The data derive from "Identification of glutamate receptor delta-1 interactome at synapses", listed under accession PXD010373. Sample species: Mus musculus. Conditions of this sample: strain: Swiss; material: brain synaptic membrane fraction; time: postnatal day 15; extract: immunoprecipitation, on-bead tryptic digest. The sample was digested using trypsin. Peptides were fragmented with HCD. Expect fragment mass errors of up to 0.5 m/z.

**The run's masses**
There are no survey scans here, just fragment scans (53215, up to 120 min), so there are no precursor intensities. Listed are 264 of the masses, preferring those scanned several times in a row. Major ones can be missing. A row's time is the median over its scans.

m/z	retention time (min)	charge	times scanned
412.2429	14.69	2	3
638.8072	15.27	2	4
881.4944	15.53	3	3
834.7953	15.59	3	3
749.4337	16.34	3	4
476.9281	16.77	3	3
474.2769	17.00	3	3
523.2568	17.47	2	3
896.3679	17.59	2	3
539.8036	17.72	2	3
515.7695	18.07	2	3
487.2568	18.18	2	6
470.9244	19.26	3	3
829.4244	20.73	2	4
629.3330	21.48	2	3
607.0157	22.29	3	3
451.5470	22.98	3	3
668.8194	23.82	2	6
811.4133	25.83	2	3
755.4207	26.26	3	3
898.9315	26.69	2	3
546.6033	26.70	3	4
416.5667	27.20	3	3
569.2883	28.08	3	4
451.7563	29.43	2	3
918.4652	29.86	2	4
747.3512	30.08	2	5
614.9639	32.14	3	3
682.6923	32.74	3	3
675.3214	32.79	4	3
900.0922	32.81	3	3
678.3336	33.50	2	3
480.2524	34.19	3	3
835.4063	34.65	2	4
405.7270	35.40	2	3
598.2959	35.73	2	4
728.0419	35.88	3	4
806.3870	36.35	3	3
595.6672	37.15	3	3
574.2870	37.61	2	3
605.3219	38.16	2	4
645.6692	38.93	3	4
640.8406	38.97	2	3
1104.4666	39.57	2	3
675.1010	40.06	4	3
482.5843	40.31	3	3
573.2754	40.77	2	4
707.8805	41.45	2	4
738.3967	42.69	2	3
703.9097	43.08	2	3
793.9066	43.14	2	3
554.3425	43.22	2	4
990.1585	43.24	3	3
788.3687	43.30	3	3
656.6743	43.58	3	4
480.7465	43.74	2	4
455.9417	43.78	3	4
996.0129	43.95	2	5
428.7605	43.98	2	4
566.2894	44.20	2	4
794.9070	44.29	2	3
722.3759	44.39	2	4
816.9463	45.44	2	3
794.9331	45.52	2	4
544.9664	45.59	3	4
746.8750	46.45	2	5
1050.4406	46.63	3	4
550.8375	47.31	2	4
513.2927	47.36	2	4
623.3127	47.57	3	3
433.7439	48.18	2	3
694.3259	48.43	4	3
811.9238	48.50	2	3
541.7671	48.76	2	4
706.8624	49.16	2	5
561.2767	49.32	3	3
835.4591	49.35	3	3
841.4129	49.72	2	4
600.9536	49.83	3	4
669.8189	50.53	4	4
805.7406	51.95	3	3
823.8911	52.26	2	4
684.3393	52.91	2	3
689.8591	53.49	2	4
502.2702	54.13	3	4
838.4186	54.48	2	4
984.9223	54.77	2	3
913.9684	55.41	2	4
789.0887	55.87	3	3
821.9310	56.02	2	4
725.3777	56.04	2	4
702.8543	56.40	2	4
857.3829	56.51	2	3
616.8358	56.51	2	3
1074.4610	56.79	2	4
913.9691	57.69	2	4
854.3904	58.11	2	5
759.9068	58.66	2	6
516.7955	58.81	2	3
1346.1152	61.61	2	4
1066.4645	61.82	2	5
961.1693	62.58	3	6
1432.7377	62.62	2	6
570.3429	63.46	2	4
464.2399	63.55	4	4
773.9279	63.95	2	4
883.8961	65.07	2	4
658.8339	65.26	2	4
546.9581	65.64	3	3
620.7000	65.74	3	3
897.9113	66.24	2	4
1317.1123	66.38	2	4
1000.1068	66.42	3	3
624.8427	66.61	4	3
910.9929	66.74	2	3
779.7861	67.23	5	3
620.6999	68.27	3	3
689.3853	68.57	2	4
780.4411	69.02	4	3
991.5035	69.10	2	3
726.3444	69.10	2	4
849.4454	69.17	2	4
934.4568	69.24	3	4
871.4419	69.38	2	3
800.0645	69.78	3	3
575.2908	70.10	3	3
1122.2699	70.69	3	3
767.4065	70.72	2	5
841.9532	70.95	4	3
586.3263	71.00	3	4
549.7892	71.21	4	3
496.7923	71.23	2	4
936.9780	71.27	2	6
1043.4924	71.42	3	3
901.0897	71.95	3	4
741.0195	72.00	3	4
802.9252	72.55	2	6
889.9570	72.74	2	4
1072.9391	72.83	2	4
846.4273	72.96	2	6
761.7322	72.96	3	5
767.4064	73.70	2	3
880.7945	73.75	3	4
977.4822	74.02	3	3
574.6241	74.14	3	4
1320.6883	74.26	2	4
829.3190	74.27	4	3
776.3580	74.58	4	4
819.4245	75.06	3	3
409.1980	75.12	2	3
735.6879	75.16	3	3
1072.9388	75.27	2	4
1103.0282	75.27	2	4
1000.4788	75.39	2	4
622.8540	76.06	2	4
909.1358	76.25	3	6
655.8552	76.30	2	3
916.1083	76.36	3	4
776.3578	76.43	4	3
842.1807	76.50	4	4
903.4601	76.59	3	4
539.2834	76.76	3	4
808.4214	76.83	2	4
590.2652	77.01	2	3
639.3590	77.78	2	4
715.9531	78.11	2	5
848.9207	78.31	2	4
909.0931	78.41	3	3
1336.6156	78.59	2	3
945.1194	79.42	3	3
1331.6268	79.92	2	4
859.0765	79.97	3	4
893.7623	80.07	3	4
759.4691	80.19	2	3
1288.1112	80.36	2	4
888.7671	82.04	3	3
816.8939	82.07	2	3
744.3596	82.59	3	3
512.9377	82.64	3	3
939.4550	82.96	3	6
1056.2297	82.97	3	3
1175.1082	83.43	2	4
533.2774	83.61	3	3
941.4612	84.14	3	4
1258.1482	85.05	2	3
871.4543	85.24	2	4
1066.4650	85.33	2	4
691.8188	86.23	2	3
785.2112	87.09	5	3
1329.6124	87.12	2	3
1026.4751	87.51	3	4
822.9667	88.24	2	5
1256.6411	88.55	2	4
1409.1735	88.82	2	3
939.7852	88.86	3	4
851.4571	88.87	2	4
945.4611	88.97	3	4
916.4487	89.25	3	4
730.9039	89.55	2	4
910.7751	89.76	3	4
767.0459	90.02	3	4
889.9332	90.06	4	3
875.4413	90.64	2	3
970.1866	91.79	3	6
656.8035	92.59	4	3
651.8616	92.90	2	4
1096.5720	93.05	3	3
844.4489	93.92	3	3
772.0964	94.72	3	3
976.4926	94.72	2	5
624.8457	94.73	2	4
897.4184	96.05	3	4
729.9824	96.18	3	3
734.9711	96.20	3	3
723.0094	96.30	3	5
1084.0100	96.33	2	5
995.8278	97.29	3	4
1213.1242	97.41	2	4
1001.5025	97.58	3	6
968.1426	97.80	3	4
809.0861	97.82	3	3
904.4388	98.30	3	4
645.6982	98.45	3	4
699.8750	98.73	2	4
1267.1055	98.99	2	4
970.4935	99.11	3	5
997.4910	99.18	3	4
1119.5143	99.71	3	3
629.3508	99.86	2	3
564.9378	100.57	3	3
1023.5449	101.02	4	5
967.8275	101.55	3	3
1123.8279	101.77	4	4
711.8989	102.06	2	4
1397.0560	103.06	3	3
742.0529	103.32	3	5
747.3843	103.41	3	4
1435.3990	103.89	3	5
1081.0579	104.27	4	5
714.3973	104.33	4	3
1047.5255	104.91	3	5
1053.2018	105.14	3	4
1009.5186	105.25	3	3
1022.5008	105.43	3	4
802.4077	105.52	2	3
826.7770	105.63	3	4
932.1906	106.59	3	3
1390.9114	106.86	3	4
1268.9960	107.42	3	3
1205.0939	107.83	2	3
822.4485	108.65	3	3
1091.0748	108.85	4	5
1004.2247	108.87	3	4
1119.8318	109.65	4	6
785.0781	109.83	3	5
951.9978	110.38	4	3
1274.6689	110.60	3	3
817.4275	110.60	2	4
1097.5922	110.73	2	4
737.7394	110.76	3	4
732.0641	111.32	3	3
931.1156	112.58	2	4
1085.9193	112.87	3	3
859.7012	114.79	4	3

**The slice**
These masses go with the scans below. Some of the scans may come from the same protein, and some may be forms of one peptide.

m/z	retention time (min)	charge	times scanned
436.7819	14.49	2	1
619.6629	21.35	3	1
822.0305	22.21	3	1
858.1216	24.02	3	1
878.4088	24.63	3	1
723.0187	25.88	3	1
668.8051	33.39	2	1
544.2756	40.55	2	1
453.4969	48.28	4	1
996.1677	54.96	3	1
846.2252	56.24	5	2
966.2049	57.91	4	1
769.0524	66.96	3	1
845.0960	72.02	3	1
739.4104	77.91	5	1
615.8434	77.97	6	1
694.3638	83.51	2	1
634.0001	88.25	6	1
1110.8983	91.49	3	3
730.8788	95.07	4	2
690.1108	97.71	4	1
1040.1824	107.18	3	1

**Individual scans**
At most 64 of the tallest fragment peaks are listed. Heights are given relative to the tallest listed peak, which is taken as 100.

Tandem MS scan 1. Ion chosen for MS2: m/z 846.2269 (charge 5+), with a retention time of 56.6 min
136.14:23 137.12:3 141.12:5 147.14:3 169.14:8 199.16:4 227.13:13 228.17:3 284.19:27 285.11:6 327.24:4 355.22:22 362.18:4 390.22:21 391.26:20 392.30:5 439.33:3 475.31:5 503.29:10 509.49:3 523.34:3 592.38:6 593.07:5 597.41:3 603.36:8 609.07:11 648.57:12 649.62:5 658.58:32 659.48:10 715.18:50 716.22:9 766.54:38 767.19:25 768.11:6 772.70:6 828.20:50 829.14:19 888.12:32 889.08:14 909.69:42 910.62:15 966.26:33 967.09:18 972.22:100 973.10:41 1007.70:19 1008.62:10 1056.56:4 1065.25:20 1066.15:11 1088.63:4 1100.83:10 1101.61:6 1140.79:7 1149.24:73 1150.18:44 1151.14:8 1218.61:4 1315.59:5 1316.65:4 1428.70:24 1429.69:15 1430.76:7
Fragment annotation: 136.14 (imm(Y)), 147.14 (y1), 439.33 (b4), 597.41 (b6), 603.36 (y5), 609.07 (b12++), 658.58 (b13++), 715.18 (b14++), 766.54 (y22+++), 828.20 (b16++), 888.12 (y16++), 909.69 (b17++), 966.26 (b18++), 972.22 (y18++), 1007.70 (y19++), 1065.25 (y20++), 1088.63 (b11), 1100.83 (y21++), 1149.24 (y22++), 1218.61 (y11), 1428.70 (b14), 1429.69 (b14 13C)
Hits:
#1 SLHTASPSHGIQVLPEYLPADAPAPDQTDSSGQKKPDPFK [0.99]
Source protein: Membrane-associated guanylate kinase, WW and PDZ domain-containing protein 1 (Magi1, Q6RHR9)

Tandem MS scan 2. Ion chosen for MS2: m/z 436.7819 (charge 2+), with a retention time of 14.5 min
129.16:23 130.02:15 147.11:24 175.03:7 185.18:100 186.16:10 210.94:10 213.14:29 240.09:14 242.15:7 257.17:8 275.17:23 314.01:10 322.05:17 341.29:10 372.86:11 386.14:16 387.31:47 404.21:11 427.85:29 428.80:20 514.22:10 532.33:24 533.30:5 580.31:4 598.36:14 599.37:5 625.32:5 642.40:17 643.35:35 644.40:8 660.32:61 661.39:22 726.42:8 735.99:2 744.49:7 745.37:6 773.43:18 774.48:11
Fragment annotation: 147.11 (y1), 185.18 (a2), 213.14 (b2), 257.17 (y2-H2O), 275.17 (y2), 341.29 (b3), 387.31 (y6++), 404.21 (y3), 427.85 (precursor-H2O++), 532.33 (y4), 533.30 (y4 13C), 580.31 (b5-H2O), 598.36 (b5), 599.37 (b5 13C), 642.40 (y5-H2O), 643.35 (y5-NH3), 644.40 (y5-NH3 13C), 660.32 (y5), 661.39 (y5 13C), 726.42 (b6), 773.43 (y6), 774.48 (y6 13C)
Hits:
#1 VIQKEKK [0.99]
Source protein: Sodium/potassium-transporting ATPase subunit beta-2 (Atp1b2, P14231)

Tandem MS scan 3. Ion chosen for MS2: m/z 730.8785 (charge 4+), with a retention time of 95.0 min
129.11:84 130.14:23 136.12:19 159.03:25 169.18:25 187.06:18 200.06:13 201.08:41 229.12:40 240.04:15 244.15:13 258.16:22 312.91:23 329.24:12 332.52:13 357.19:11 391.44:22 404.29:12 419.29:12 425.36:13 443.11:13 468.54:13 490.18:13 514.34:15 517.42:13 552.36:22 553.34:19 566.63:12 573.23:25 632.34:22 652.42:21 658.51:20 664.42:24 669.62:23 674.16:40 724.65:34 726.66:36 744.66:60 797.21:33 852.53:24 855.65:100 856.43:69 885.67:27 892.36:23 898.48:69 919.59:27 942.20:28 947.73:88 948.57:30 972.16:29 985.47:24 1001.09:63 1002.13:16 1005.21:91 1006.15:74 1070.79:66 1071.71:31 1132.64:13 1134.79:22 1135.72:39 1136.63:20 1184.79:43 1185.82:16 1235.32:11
Fragment annotation: 129.11 (y1-H2O), 159.03 (imm(W)), 201.08 (a2), 229.12 (b2), 258.16 (y2-H2O), 329.24 (a3), 357.19 (b3), 391.44 (b7++), 404.29 (y3), 514.34 (b9++), 517.42 (y4), 573.23 (b15+++), 632.34 (y15+++), 652.42 (b6), 664.42 (y5), 726.66 (precursor-H2O++++), 797.21 (y12++), 855.65 (y21+++), 898.48 (y22+++), 947.73 (y15++), 972.16 (b17++), 1005.21 (y16++), 1070.79 (y17++), 1184.79 (y19++)
Hits:
#1 VEKPVVEMDGDEMTRIIWQFIKEK [0.99]
Source protein: Isocitrate dehydrogenase [NADP], mitochondrial (Idh2, P54071)

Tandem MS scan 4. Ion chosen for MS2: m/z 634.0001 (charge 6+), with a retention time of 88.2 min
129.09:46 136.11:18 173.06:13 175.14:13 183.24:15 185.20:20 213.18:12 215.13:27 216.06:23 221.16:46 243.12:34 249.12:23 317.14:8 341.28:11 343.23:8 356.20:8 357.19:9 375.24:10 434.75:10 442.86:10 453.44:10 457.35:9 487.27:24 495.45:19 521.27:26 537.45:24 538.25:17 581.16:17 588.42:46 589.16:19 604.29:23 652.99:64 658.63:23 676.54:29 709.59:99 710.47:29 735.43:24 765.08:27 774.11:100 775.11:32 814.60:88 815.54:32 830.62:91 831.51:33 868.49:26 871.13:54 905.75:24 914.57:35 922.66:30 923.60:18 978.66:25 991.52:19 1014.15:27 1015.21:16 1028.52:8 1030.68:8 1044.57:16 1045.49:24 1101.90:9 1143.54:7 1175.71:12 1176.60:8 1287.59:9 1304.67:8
Fragment annotation: 175.14 (y1), 185.20 (a2), 213.18 (b2), 341.28 (b3), 487.27 (y4), 588.42 (y10++), 604.29 (b11++ or b17-H2O+++), 652.99 (b18+++ or y11++), 676.54 (b19+++), 709.59 (y12++), 774.11 (y13++), 814.60 (b15++), 830.62 (y14++), 871.13 (b16++), 914.57 (b17++), 922.66 (y16++), 978.66 (b18++ or y26+++), 1014.15 (b19++), 1044.57 (y9), 1175.71 (y10), 1176.60 (y10 13C), 1287.59 (y11-NH3 or y23-H2O++), 1304.67 (y11)
Hits:
#1 IVKPNGEKPDEFESGISQALLELEMNSDLKAQLR [0.99]
Source protein: Small ribosomal subunit protein eS7 (Rps7, P62082)

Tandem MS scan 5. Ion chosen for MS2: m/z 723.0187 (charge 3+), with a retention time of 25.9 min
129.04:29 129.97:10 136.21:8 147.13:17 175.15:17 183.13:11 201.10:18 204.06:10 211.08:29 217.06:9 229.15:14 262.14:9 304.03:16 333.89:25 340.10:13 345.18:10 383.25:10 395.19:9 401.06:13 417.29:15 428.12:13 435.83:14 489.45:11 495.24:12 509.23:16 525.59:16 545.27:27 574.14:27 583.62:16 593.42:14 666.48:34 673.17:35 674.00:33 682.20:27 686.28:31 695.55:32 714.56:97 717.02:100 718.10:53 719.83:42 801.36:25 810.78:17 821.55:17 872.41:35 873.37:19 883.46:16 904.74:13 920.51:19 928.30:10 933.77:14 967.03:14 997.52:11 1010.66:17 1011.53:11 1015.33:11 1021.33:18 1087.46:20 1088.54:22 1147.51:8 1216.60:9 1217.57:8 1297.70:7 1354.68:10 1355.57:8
Fragment annotation: 129.04 (y1-H2O or a1), 147.13 (y1), 211.08 (b2-NH3), 217.06 (y2-NH3), 333.89 (b6++), 428.12 (b4), 435.83 (b8++), 509.23 (b9++), 574.14 (b10++), 666.48 (b6), 717.02 (precursor-H2O+++), 801.36 (b15-H2O++), 810.78 (b15++ or y15-H2O++), 821.55 (y8), 920.51 (y9), 1297.70 (y12), 1354.68 (y13), 1355.57 (y13 13C)
Hits:
#1 RAAETHFGFETVSEGEKGSK [0.99]
Source protein: 2-methoxy-6-polyprenyl-1,4-benzoquinol methylase, mitochondrial (Coq5, Q9CXI0)

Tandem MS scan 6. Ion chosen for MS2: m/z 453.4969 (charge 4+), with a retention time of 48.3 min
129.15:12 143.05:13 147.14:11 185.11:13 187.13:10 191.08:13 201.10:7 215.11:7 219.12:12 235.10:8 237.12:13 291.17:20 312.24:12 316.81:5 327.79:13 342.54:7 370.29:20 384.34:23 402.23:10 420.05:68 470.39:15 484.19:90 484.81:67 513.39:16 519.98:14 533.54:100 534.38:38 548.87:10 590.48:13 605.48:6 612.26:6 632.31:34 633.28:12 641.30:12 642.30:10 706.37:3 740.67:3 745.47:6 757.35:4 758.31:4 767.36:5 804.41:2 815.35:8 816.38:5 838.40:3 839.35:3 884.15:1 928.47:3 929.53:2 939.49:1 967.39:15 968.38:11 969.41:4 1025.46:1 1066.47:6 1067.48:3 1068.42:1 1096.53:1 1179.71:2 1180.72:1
Fragment annotation: 129.15 (y1-H2O), 147.14 (y1), 291.17 (y3), 316.81 (y6++), 327.79 (b6++), 384.34 (b7++), 402.23 (y4-H2O), 420.05 (y4 or b8++), 484.19 (b9++), 533.54 (b10++), 590.48 (b11++), 632.31 (y6), 633.28 (y6 13C), 745.47 (y7), 767.36 (b7), 838.40 (b8), 967.39 (b9), 968.38 (b9 13C), 1066.47 (b10), 1067.48 (b10 13C), 1179.71 (b11), 1180.72 (b11 13C)
Hits:
#1 SRTHDGLAEVLVLEGSK [0.99]
Source protein: APC membrane recruitment protein 2 (Amer2, Q8CCJ4)

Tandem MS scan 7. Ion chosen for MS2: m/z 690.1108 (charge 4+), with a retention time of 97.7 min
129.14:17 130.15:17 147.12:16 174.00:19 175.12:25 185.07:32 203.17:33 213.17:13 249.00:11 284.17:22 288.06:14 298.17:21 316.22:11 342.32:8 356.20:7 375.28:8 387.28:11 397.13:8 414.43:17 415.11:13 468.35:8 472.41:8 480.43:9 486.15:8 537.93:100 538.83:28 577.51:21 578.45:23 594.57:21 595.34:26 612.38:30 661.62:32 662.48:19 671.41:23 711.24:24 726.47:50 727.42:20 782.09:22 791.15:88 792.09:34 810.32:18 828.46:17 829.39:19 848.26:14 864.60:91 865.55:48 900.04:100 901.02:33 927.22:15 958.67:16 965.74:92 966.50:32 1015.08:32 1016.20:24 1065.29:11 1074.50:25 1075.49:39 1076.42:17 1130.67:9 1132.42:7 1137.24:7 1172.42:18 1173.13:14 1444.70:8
Fragment annotation: 129.14 (y1-H2O), 147.12 (y1), 175.12 (a2), 185.07 (b2-H2O), 203.17 (b2), 284.17 (y2), 288.06 (a3), 298.17 (b3-H2O), 316.22 (b3), 387.28 (a4), 415.11 (b4), 468.35 (b5-H2O), 480.43 (b10++), 486.15 (b5), 612.38 (b7-H2O or y10++), 726.47 (y12++), 782.09 (y13-H2O++ or y21+++), 791.15 (y13++), 810.32 (b9-H2O or b16-H2O++), 828.46 (b9), 864.60 (y14++), 900.04 (y15++), 965.74 (y16++), 1015.08 (y17++), 1172.42 (y21++ or b22-H2O++)
Hits:
#1 TTLVAGSVVMAFEEVCPERIDLIHK [0.99]
Source protein: AP-3 complex subunit beta-2 (Ap3b2, Q9JME5)

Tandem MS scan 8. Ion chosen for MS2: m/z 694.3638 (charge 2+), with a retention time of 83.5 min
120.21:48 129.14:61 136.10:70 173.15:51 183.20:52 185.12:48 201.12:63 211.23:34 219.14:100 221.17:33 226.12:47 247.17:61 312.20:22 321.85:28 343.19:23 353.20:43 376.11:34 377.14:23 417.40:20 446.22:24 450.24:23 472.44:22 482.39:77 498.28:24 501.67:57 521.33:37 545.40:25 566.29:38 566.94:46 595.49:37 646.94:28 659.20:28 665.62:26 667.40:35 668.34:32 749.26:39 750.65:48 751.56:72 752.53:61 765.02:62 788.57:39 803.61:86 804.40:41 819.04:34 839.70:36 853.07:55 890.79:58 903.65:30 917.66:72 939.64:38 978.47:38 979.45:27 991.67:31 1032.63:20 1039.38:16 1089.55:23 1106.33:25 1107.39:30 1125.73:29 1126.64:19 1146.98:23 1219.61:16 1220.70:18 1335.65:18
Fragment annotation: no assignments
Hits: not identified

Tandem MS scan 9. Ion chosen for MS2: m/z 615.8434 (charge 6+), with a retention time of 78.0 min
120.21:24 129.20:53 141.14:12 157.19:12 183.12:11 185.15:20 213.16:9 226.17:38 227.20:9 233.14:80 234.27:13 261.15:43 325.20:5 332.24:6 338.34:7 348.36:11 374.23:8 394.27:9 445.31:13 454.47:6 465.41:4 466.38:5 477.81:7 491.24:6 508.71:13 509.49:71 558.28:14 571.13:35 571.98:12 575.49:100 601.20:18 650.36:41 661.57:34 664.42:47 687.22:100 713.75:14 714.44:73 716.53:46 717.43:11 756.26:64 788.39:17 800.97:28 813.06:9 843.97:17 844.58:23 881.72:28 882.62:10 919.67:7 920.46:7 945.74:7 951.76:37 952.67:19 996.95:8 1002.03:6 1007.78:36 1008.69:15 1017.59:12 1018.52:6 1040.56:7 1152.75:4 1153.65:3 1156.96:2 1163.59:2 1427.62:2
Fragment annotation: 120.21 (imm(F)), 129.20 (y1-H2O), 233.14 (a2), 261.15 (b2), 332.24 (y3), 348.36 (y6++), 374.23 (b3), 445.31 (y4 or b4), 558.28 (y5), 714.44 (y13++), 800.97 (y21+++), 843.97 (y22+++), 881.72 (y23+++), 951.76 (y25+++), 996.95 (b18-H2O++), 1007.78 (y27+++), 1040.56 (y18++), 1152.75 (y11), 1153.65 (y11 13C), 1156.96 (y20++), 1427.62 (y13)
Hits:
#1 LFLAPKPAPILESSFKDRDHFQLGSLSHLLNAK [0.90]
Source protein: AP-3 complex subunit beta-2 (Ap3b2, Q9JME5)

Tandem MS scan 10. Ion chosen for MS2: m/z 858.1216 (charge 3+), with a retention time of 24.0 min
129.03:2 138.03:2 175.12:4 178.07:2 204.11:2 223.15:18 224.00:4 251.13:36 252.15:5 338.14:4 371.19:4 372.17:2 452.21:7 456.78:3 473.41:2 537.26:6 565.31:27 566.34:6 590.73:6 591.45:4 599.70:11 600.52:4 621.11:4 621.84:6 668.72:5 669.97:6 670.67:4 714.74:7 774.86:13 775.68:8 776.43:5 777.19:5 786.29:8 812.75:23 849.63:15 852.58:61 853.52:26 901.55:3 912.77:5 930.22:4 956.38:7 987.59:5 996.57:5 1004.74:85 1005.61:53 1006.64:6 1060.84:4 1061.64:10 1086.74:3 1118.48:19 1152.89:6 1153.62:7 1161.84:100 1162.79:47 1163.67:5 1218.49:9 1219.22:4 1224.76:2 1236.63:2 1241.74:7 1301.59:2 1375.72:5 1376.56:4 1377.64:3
Fragment annotation: 175.12 (y1), 223.15 (a2), 251.13 (b2), 338.14 (b3), 371.19 (y3), 452.21 (b4), 565.31 (b5), 566.34 (b5 13C), 774.86 (y21+++), 812.75 (y22+++), 912.77 (y16++), 1004.74 (y18++), 1118.48 (y20++), 1161.84 (y21++), 1218.49 (y22++)
Hits:
#1 HLSNLPSSHPVVHQQPARSEVPR [0.90]
Source protein: APC membrane recruitment protein 2 (Amer2, Q8CCJ4)

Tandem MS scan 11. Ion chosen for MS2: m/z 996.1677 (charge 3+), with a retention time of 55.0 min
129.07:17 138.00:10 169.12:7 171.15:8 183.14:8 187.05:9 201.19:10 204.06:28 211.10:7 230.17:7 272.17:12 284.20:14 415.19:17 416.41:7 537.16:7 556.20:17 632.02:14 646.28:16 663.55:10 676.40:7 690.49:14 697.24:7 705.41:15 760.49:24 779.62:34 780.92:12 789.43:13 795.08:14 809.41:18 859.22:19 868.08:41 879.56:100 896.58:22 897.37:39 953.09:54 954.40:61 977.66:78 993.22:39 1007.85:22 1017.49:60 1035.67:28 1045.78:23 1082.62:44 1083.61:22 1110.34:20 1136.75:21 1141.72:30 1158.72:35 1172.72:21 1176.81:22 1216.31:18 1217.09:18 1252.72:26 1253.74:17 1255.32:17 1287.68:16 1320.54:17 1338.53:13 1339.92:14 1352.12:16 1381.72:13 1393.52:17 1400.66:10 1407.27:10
Fragment annotation: 171.15 (b2-H2O), 272.17 (y2), 556.20 (y5), 676.40 (b14++), 705.41 (b7), 760.49 (b16++), 795.08 (b17-H2O++), 809.41 (y16-H2O++), 868.08 (b18++), 879.56 (y8-H2O), 896.58 (b19++), 897.37 (y8), 953.09 (b20++), 954.40 (y9), 1017.49 (b21++), 1045.78 (b22++), 1082.62 (y10), 1083.61 (y10 13C), 1141.72 (y23++), 1216.31 (b25++), 1252.72 (y12), 1253.74 (y12 13C)
Hits:
#1 GMQGPPHPHGIQGGPASQGIQGPLMGLNPR [0.90]
Source protein: pre-mRNA 3' end processing protein WDR33 (Wdr33, Q8K4P0)

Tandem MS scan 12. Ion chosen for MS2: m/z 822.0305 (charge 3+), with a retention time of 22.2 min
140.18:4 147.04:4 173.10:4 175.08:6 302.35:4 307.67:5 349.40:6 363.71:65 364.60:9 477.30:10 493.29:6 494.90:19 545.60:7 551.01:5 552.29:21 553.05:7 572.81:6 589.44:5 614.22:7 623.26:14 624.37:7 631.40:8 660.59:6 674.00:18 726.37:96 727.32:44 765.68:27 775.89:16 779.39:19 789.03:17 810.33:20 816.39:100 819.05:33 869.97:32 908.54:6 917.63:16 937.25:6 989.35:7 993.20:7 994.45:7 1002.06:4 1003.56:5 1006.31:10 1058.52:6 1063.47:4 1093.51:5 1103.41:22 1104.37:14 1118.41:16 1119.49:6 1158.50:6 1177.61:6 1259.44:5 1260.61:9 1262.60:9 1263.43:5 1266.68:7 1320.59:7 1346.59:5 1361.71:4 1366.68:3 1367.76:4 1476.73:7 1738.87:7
Fragment annotation: 175.08 (y1), 307.67 (y5++), 477.30 (y4), 494.90 (y8++), 552.29 (y9++), 614.22 (y5), 623.26 (b12-NH3++ or b12-H2O++), 674.00 (y12++), 726.37 (y6-NH3), 727.32 (y6-NH3 13C), 816.39 (precursor-H2O+++), 994.45 (b18++), 1003.56 (b9), 1058.52 (b19++), 1103.41 (y9), 1104.37 (y9 13C), 1118.41 (b10), 1119.49 (b10 13C), 1259.44 (y11), 1262.60 (b12), 1263.43 (b12 13C), 1346.59 (y12), 1361.71 (b13), 1476.73 (b14)
Hits:
#1 RTQSNDTSLDSGVDMNEHQSSR [0.99]
Source protein: Protein FAM171B (Fam171b, Q14CH0)

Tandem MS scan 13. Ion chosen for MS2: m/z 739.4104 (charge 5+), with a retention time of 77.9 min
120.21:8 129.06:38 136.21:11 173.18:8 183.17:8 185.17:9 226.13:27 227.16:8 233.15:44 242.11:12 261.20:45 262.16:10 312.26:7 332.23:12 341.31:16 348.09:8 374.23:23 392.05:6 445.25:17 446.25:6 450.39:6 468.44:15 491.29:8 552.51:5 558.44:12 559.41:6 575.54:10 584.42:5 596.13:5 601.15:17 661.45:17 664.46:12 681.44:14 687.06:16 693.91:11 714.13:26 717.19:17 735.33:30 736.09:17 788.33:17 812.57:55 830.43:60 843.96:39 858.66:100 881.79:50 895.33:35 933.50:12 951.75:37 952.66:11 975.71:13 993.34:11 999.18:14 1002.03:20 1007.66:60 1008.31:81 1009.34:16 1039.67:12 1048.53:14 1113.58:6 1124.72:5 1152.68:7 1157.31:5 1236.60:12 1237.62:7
Fragment annotation: 120.21 (imm(F)), 129.06 (y1-H2O), 233.15 (a2), 261.20 (b2), 332.23 (y3), 348.09 (y6++), 374.23 (b3), 445.25 (y4 or b4), 468.44 (b9++), 558.44 (y5), 559.41 (y5 13C), 693.91 (y18+++), 735.33 (precursor-H2O^5), 843.96 (y22+++), 881.79 (y23+++), 895.33 (y8), 951.75 (y25+++), 1007.66 (y27+++), 1039.67 (y10), 1048.53 (b10), 1113.58 (y19++), 1152.68 (y11), 1157.31 (y20++)
Hits:
#1 LFLAPKPAPILESSFKDRDHFQLGSLSHLLNAK selected as M+3 [0.99]
Source protein: AP-3 complex subunit beta-2 (Ap3b2, Q9JME5)

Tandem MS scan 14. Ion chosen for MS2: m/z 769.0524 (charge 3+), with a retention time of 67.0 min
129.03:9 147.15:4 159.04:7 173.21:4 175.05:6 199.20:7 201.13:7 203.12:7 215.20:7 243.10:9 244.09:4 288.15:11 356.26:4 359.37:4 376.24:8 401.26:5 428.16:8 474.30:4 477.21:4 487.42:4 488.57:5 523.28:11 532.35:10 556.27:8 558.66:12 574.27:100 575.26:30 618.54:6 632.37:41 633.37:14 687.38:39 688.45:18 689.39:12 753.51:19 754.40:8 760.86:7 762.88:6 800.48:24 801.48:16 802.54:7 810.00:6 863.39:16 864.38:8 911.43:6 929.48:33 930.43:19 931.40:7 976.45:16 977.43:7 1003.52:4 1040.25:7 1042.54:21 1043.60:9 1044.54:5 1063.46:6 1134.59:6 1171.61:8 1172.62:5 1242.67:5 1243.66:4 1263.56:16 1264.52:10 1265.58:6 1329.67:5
Fragment annotation: 129.03 (y1-H2O), 147.15 (y1), 175.05 (a2), 203.12 (b2), 243.10 (b3-NH3), 376.24 (y3), 477.21 (y4), 523.28 (b10-H2O++), 532.35 (b10++), 556.27 (y5-H2O), 558.66 (b11-H2O++), 574.27 (y5), 575.26 (y5 13C), 632.37 (b12++), 687.38 (y6), 688.45 (y6 13C), 753.51 (b14++), 800.48 (y7), 801.48 (y7 13C), 810.00 (b15++), 863.39 (b8), 864.38 (b8 13C), 911.43 (y8-H2O), 929.48 (y8), 930.43 (y8 13C), 976.45 (b9), 977.43 (b9 13C), 1042.54 (y9), 1043.60 (y9 13C), 1063.46 (b10), 1134.59 (b11), 1171.61 (y10), 1172.62 (y10 13C), 1242.67 (y11), 1243.66 (y11 13C), 1263.56 (b12), 1264.52 (b12 13C), 1329.67 (y12)
Hits:
#1 MAGMKESQISAEIELLPTNDK [0.99]
Source protein: AP-2 complex subunit mu (Ap2m1, P84091)

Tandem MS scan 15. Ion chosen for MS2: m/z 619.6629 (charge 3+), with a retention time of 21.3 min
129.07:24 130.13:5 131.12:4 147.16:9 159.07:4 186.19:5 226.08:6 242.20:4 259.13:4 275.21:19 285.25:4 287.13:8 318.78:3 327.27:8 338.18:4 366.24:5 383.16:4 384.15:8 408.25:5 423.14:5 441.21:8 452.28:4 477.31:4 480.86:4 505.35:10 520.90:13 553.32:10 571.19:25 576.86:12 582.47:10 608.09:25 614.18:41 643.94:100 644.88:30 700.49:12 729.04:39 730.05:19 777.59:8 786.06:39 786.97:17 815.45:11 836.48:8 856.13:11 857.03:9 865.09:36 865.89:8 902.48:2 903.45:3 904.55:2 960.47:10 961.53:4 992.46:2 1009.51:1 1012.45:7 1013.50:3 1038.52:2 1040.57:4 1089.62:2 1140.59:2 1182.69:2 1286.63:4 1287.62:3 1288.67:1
Fragment annotation: 129.07 (b2), 147.16 (y1), 186.19 (b3), 259.13 (a4), 275.21 (y2), 287.13 (b4), 383.16 (b5-H2O), 384.15 (b5-NH3), 441.21 (b6-NH3), 452.28 (y8++), 477.31 (y4), 480.86 (y9++), 553.32 (b7-H2O), 571.19 (b7 or b18+++), 576.86 (b13++), 643.94 (y12++), 700.49 (y13++), 729.04 (y14++), 786.06 (y15++), 836.48 (y16++), 856.13 (b18++ or y17-H2O++), 865.09 (y17++), 903.45 (y8), 904.55 (y8 13C), 960.47 (y9), 961.53 (y9 13C), 1286.63 (y12), 1287.62 (y12 13C)
Hits:
#1 GAGTNGLPTKGPTEVSDKK [0.99]
Source protein: UPF0729 protein C18orf32 homolog (Q91WE4)

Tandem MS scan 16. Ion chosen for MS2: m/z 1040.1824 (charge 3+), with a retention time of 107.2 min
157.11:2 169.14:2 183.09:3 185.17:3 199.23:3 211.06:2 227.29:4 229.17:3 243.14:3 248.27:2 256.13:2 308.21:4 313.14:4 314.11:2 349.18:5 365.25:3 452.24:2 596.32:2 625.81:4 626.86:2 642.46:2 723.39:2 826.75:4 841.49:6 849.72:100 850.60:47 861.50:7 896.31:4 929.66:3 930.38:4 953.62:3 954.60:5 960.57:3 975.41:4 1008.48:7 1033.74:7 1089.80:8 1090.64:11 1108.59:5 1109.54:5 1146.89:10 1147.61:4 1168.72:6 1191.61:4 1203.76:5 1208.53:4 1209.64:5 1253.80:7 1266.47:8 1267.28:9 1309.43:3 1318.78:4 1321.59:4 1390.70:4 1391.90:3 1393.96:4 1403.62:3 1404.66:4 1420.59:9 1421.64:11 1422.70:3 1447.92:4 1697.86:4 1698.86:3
Fragment annotation: 185.17 (b2), 248.27 (y2), 313.14 (b3), 349.18 (y3), 596.32 (b6), 849.72 (y16++), 861.50 (y8), 975.41 (y9), 1090.64 (y10), 1191.61 (b11-NH3), 1203.76 (y11), 1208.53 (b11), 1321.59 (b12), 1420.59 (b13)
Hits:
#1 AIQPDAGYYNDLVPPIGMLN[Deamidated]NPMNAVTTK [0.75]
#2 AIQPDAGYYNDLVPPIGMLNNPMNAVTTK selected as M+1 [0.05]
#3 AIQPDAGYYNDLVPPIGMLNN[Deamidated]PMNAVTTK [0.05]
Source protein: pre-mRNA 3' end processing protein WDR33 (Wdr33, Q8K4P0)

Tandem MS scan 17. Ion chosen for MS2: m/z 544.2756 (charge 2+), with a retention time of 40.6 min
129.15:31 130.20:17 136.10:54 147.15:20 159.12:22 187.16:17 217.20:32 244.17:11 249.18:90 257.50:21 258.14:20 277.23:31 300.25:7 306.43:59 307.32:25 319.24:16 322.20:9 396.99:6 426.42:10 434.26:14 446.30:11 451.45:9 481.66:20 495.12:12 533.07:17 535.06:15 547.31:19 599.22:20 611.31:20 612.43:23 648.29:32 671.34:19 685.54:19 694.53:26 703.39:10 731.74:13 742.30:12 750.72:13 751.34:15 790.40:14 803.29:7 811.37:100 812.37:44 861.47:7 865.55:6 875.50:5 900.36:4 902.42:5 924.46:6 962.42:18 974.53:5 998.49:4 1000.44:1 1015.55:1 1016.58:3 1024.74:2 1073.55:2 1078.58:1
Fragment annotation: 244.17 (y2-H2O), 249.18 (a2), 277.23 (b2), 319.24 (y3), 434.26 (y4), 547.31 (y5), 648.29 (y6), 751.34 (b6-H2O), 811.37 (y7), 812.37 (y7 13C), 924.46 (y8)
Hits:
#1 YIYTIDGSR [0.90]
Source protein: Neuronal migration protein doublecortin (Dcx, O88809)

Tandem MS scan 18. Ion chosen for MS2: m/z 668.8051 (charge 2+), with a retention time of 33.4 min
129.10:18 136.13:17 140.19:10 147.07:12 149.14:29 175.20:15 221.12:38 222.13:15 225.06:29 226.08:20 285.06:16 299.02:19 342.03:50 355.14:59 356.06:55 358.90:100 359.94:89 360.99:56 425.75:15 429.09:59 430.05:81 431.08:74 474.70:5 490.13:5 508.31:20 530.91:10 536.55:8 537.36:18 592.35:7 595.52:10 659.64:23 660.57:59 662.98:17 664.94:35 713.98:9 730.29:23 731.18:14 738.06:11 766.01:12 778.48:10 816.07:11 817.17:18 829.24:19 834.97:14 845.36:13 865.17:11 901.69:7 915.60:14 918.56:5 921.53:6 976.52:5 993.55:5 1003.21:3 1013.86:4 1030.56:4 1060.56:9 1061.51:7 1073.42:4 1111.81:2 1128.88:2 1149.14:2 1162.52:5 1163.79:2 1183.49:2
Fragment annotation: no assignments
Hits: no confident match

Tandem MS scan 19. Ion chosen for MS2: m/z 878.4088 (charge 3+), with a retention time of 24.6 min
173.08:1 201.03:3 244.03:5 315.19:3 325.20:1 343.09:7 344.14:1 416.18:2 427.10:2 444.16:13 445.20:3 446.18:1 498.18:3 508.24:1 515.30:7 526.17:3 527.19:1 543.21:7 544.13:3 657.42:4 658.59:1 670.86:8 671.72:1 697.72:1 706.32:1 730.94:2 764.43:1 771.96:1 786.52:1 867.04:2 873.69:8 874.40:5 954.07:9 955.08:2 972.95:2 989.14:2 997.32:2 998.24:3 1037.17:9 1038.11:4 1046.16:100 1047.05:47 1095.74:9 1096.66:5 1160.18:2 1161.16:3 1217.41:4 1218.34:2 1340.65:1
Fragment annotation: 201.03 (b2), 315.19 (b3), 427.10 (b4-NH3), 444.16 (b4), 445.20 (b4 13C), 515.30 (a5), 526.17 (b5-NH3), 527.19 (b5-NH3 13C), 543.21 (b5), 544.13 (b5 13C), 706.32 (y6), 874.40 (y8), 954.07 (y18++), 1037.17 (y20-H2O++), 1046.16 (y20++), 1095.74 (y21++)
Hits:
#1 AENEVPSPASSHHSSNQPASLTEEK [0.90]
Source protein: Membrane-associated guanylate kinase, WW and PDZ domain-containing protein 1 (Magi1, Q6RHR9)

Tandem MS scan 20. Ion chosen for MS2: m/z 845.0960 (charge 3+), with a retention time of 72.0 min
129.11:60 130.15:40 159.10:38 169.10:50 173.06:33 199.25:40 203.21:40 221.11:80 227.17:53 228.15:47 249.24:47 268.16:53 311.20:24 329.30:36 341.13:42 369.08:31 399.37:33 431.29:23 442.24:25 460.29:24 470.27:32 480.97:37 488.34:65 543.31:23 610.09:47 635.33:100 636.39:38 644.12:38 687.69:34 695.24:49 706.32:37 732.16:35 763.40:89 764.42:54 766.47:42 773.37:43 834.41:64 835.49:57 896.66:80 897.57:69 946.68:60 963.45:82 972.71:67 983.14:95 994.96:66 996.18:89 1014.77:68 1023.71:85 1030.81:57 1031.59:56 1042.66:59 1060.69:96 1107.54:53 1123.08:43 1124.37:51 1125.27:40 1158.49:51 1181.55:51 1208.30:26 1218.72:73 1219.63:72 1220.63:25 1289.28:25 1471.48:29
Fragment annotation: 173.06 (b2), 543.31 (b5), 635.33 (y5), 636.39 (y5 13C), 706.32 (y6), 763.40 (y7), 764.42 (y7 13C), 834.41 (y8), 946.68 (y18++), 963.45 (y9), 996.18 (y19++), 1060.69 (y20++), 1124.37 (y21++), 1181.55 (y22++), 1471.48 (b14)
Hits:
#1 ATLQEVVGLRSDMAVEAGAPYAER [0.99]
Source protein: Immunoglobulin superfamily member 8 (Igsf8, Q8R366)

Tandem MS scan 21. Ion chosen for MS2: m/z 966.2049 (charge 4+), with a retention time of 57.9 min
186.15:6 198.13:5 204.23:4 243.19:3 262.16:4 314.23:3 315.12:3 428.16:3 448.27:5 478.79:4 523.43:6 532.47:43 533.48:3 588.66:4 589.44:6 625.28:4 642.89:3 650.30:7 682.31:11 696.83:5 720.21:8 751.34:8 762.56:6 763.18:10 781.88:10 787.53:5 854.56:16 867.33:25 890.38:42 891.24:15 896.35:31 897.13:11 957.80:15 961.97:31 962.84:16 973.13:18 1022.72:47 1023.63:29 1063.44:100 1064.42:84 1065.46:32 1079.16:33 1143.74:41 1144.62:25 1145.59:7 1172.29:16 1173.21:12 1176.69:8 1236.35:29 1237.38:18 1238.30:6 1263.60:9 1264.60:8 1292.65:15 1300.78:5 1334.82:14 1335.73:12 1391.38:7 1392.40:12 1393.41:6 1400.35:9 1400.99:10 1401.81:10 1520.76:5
Fragment annotation: 262.16 (y2), 448.27 (y3), 532.47 (y9++), 650.30 (y5), 682.31 (b18+++), 751.34 (y6), 781.88 (b21+++), 867.33 (b23+++), 896.35 (b24+++), 961.97 (precursor-H2O++++), 973.13 (b17++), 1022.72 (b18++), 1063.44 (y9), 1064.42 (y9 13C), 1079.16 (b19++), 1143.74 (b20++), 1172.29 (b21++), 1176.69 (y10), 1236.35 (b22++), 1263.60 (y11), 1264.60 (y11 13C), 1334.82 (b24-H2O++), 1400.35 (b25++)
Hits:
#1 MPMHSHVQAPDAREEDIVLEGQQSLPSQTSDWSR [0.90]
Source protein: Protein FAM171B (Fam171b, Q14CH0)

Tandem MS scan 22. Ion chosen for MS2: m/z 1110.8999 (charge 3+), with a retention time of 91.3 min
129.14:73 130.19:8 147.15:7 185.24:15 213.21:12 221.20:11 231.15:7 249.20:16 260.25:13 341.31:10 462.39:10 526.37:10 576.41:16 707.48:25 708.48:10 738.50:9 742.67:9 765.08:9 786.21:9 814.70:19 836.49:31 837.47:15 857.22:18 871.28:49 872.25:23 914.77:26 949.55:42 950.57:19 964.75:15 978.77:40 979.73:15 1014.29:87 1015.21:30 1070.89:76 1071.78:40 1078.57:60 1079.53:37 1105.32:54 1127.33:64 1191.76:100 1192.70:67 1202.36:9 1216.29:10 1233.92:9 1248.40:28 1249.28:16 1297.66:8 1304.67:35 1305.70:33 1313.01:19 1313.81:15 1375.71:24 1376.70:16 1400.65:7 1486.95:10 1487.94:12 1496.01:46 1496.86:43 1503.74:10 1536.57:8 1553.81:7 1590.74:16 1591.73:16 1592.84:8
Against scan 4, the neutral mass is about 468.28 Da lighter. Recurring here: scan 4's b2, b3, b15++, b16++, b17++ and b19++. Moved by the same mass: that scan's y9 to 576.41 (y5 here), y10 to 707.48 (y6 here), y11 to 836.49 (y7 here).
Fragment annotation: 129.14 (y1-H2O), 147.15 (y1), 185.24 (a2), 213.21 (b2), 260.25 (y2), 341.31 (b3), 462.39 (y4), 576.41 (y5), 707.48 (y6), 708.48 (y6 13C), 738.50 (b7), 742.67 (b13++), 786.21 (b14++), 814.70 (b15++), 836.49 (y7), 837.47 (y7 13C), 871.28 (b16++), 914.77 (b17++), 949.55 (y8), 950.57 (y8 13C), 978.77 (b18++), 1014.29 (b19++), 1070.89 (b20++), 1078.57 (y9 or b10), 1105.32 (precursor-H2O+++), 1127.33 (y20++ or b21++), 1191.76 (y10 or b22++), 1248.40 (b23++), 1304.67 (y11), 1305.70 (y11 13C), 1313.01 (b24++), 1375.71 (y12), 1376.70 (y12 13C), 1486.95 (y27-H2O++ or y13-NH3), 1496.01 (y27++), 1503.74 (y13), 1536.57 (b28++), 1553.81 (b14-NH3), 1590.74 (y14), 1591.73 (y14 13C)
Hits:
#1 IVKPNGEKPDEFESGISQALLELEMNSDLK [0.99]
Source protein: Small ribosomal subunit protein eS7 (Rps7, P62082)

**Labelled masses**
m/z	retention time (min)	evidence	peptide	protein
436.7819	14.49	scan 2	VIQKEKK	Atp1b2
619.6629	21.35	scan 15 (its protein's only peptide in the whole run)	GAGTNGLPTKGPTEVSDKK	UPF0729 protein C18orf32 homolog (Q91WE4) (rests on one peptide)
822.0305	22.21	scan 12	RTQSNDTSLDSGVDMNEHQSSR	Fam171b
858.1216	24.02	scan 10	HLSNLPSSHPVVHQQPARSEVPR	Amer2
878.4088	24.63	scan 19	AENEVPSPASSHHSSNQPASLTEEK	Magi1
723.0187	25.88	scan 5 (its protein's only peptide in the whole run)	RAAETHFGFETVSEGEKGSK	Coq5 (rests on one peptide)
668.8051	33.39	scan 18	not assigned	-
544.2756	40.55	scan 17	YIYTIDGSR	Dcx
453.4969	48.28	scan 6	SRTHDGLAEVLVLEGSK	Amer2
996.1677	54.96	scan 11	GMQGPPHPHGIQGGPASQGIQGPLMGLNPR	Wdr33
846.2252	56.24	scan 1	SLHTASPSHGIQVLPEYLPADAPAPDQTDSSGQKKPDPFK	Magi1
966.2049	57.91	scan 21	MPMHSHVQAPDAREEDIVLEGQQSLPSQTSDWSR	Fam171b
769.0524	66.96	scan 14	MAGMKESQISAEIELLPTNDK	Ap2m1
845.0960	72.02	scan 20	ATLQEVVGLRSDMAVEAGAPYAER	Igsf8
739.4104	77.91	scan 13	LFLAPKPAPILESSFKDRDHFQLGSLSHLLNAK selected as M+3	Ap3b2
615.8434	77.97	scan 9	LFLAPKPAPILESSFKDRDHFQLGSLSHLLNAK	Ap3b2
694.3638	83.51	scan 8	not assigned	-
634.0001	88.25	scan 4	IVKPNGEKPDEFESGISQALLELEMNSDLKAQLR	Rps7
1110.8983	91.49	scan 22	IVKPNGEKPDEFESGISQALLELEMNSDLK	Rps7
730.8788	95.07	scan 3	VEKPVVEMDGDEMTRIIWQFIKEK	Idh2
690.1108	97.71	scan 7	TTLVAGSVVMAFEEVCPERIDLIHK	Ap3b2
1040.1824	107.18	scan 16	AIQPDAGYYNDLVPPIGMLN[Deamidated]NPMNAVTTK (modification uncertain)	Wdr33

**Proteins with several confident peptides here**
- Scans 1 and 19: 2 peptides of Membrane-associated guanylate kinase, WW and PDZ domain-containing protein 1 (Magi1, Q6RHR9). These scans cover residues 746-785 and 924-948 of its 1471 residues.
- Scans 4 and 22: 2 peptides of Small ribosomal subunit protein eS7 (Rps7, P62082). These scans cover residues 8-41 of its 194 residues.
- Scans 6 and 10: 2 peptides of APC membrane recruitment protein 2 (Amer2, Q8CCJ4). These scans cover residues 98-114 and 615-637 of its 672 residues.
- Scans 7, 9 and 13: 2 peptides of AP-3 complex subunit beta-2 (Ap3b2, Q9JME5). These scans cover residues 195-219 and 602-634 of its 1082 residues.
- Scans 11 and 16: 2 peptides of pre-mRNA 3' end processing protein WDR33 (Wdr33, Q8K4P0). These scans cover residues 81-109 and 747-776 of its 1330 residues.
- Scans 12 and 21: 2 peptides of Protein FAM171B (Fam171b, Q14CH0). These scans cover residues 588-621 and 695-716 of its 825 residues.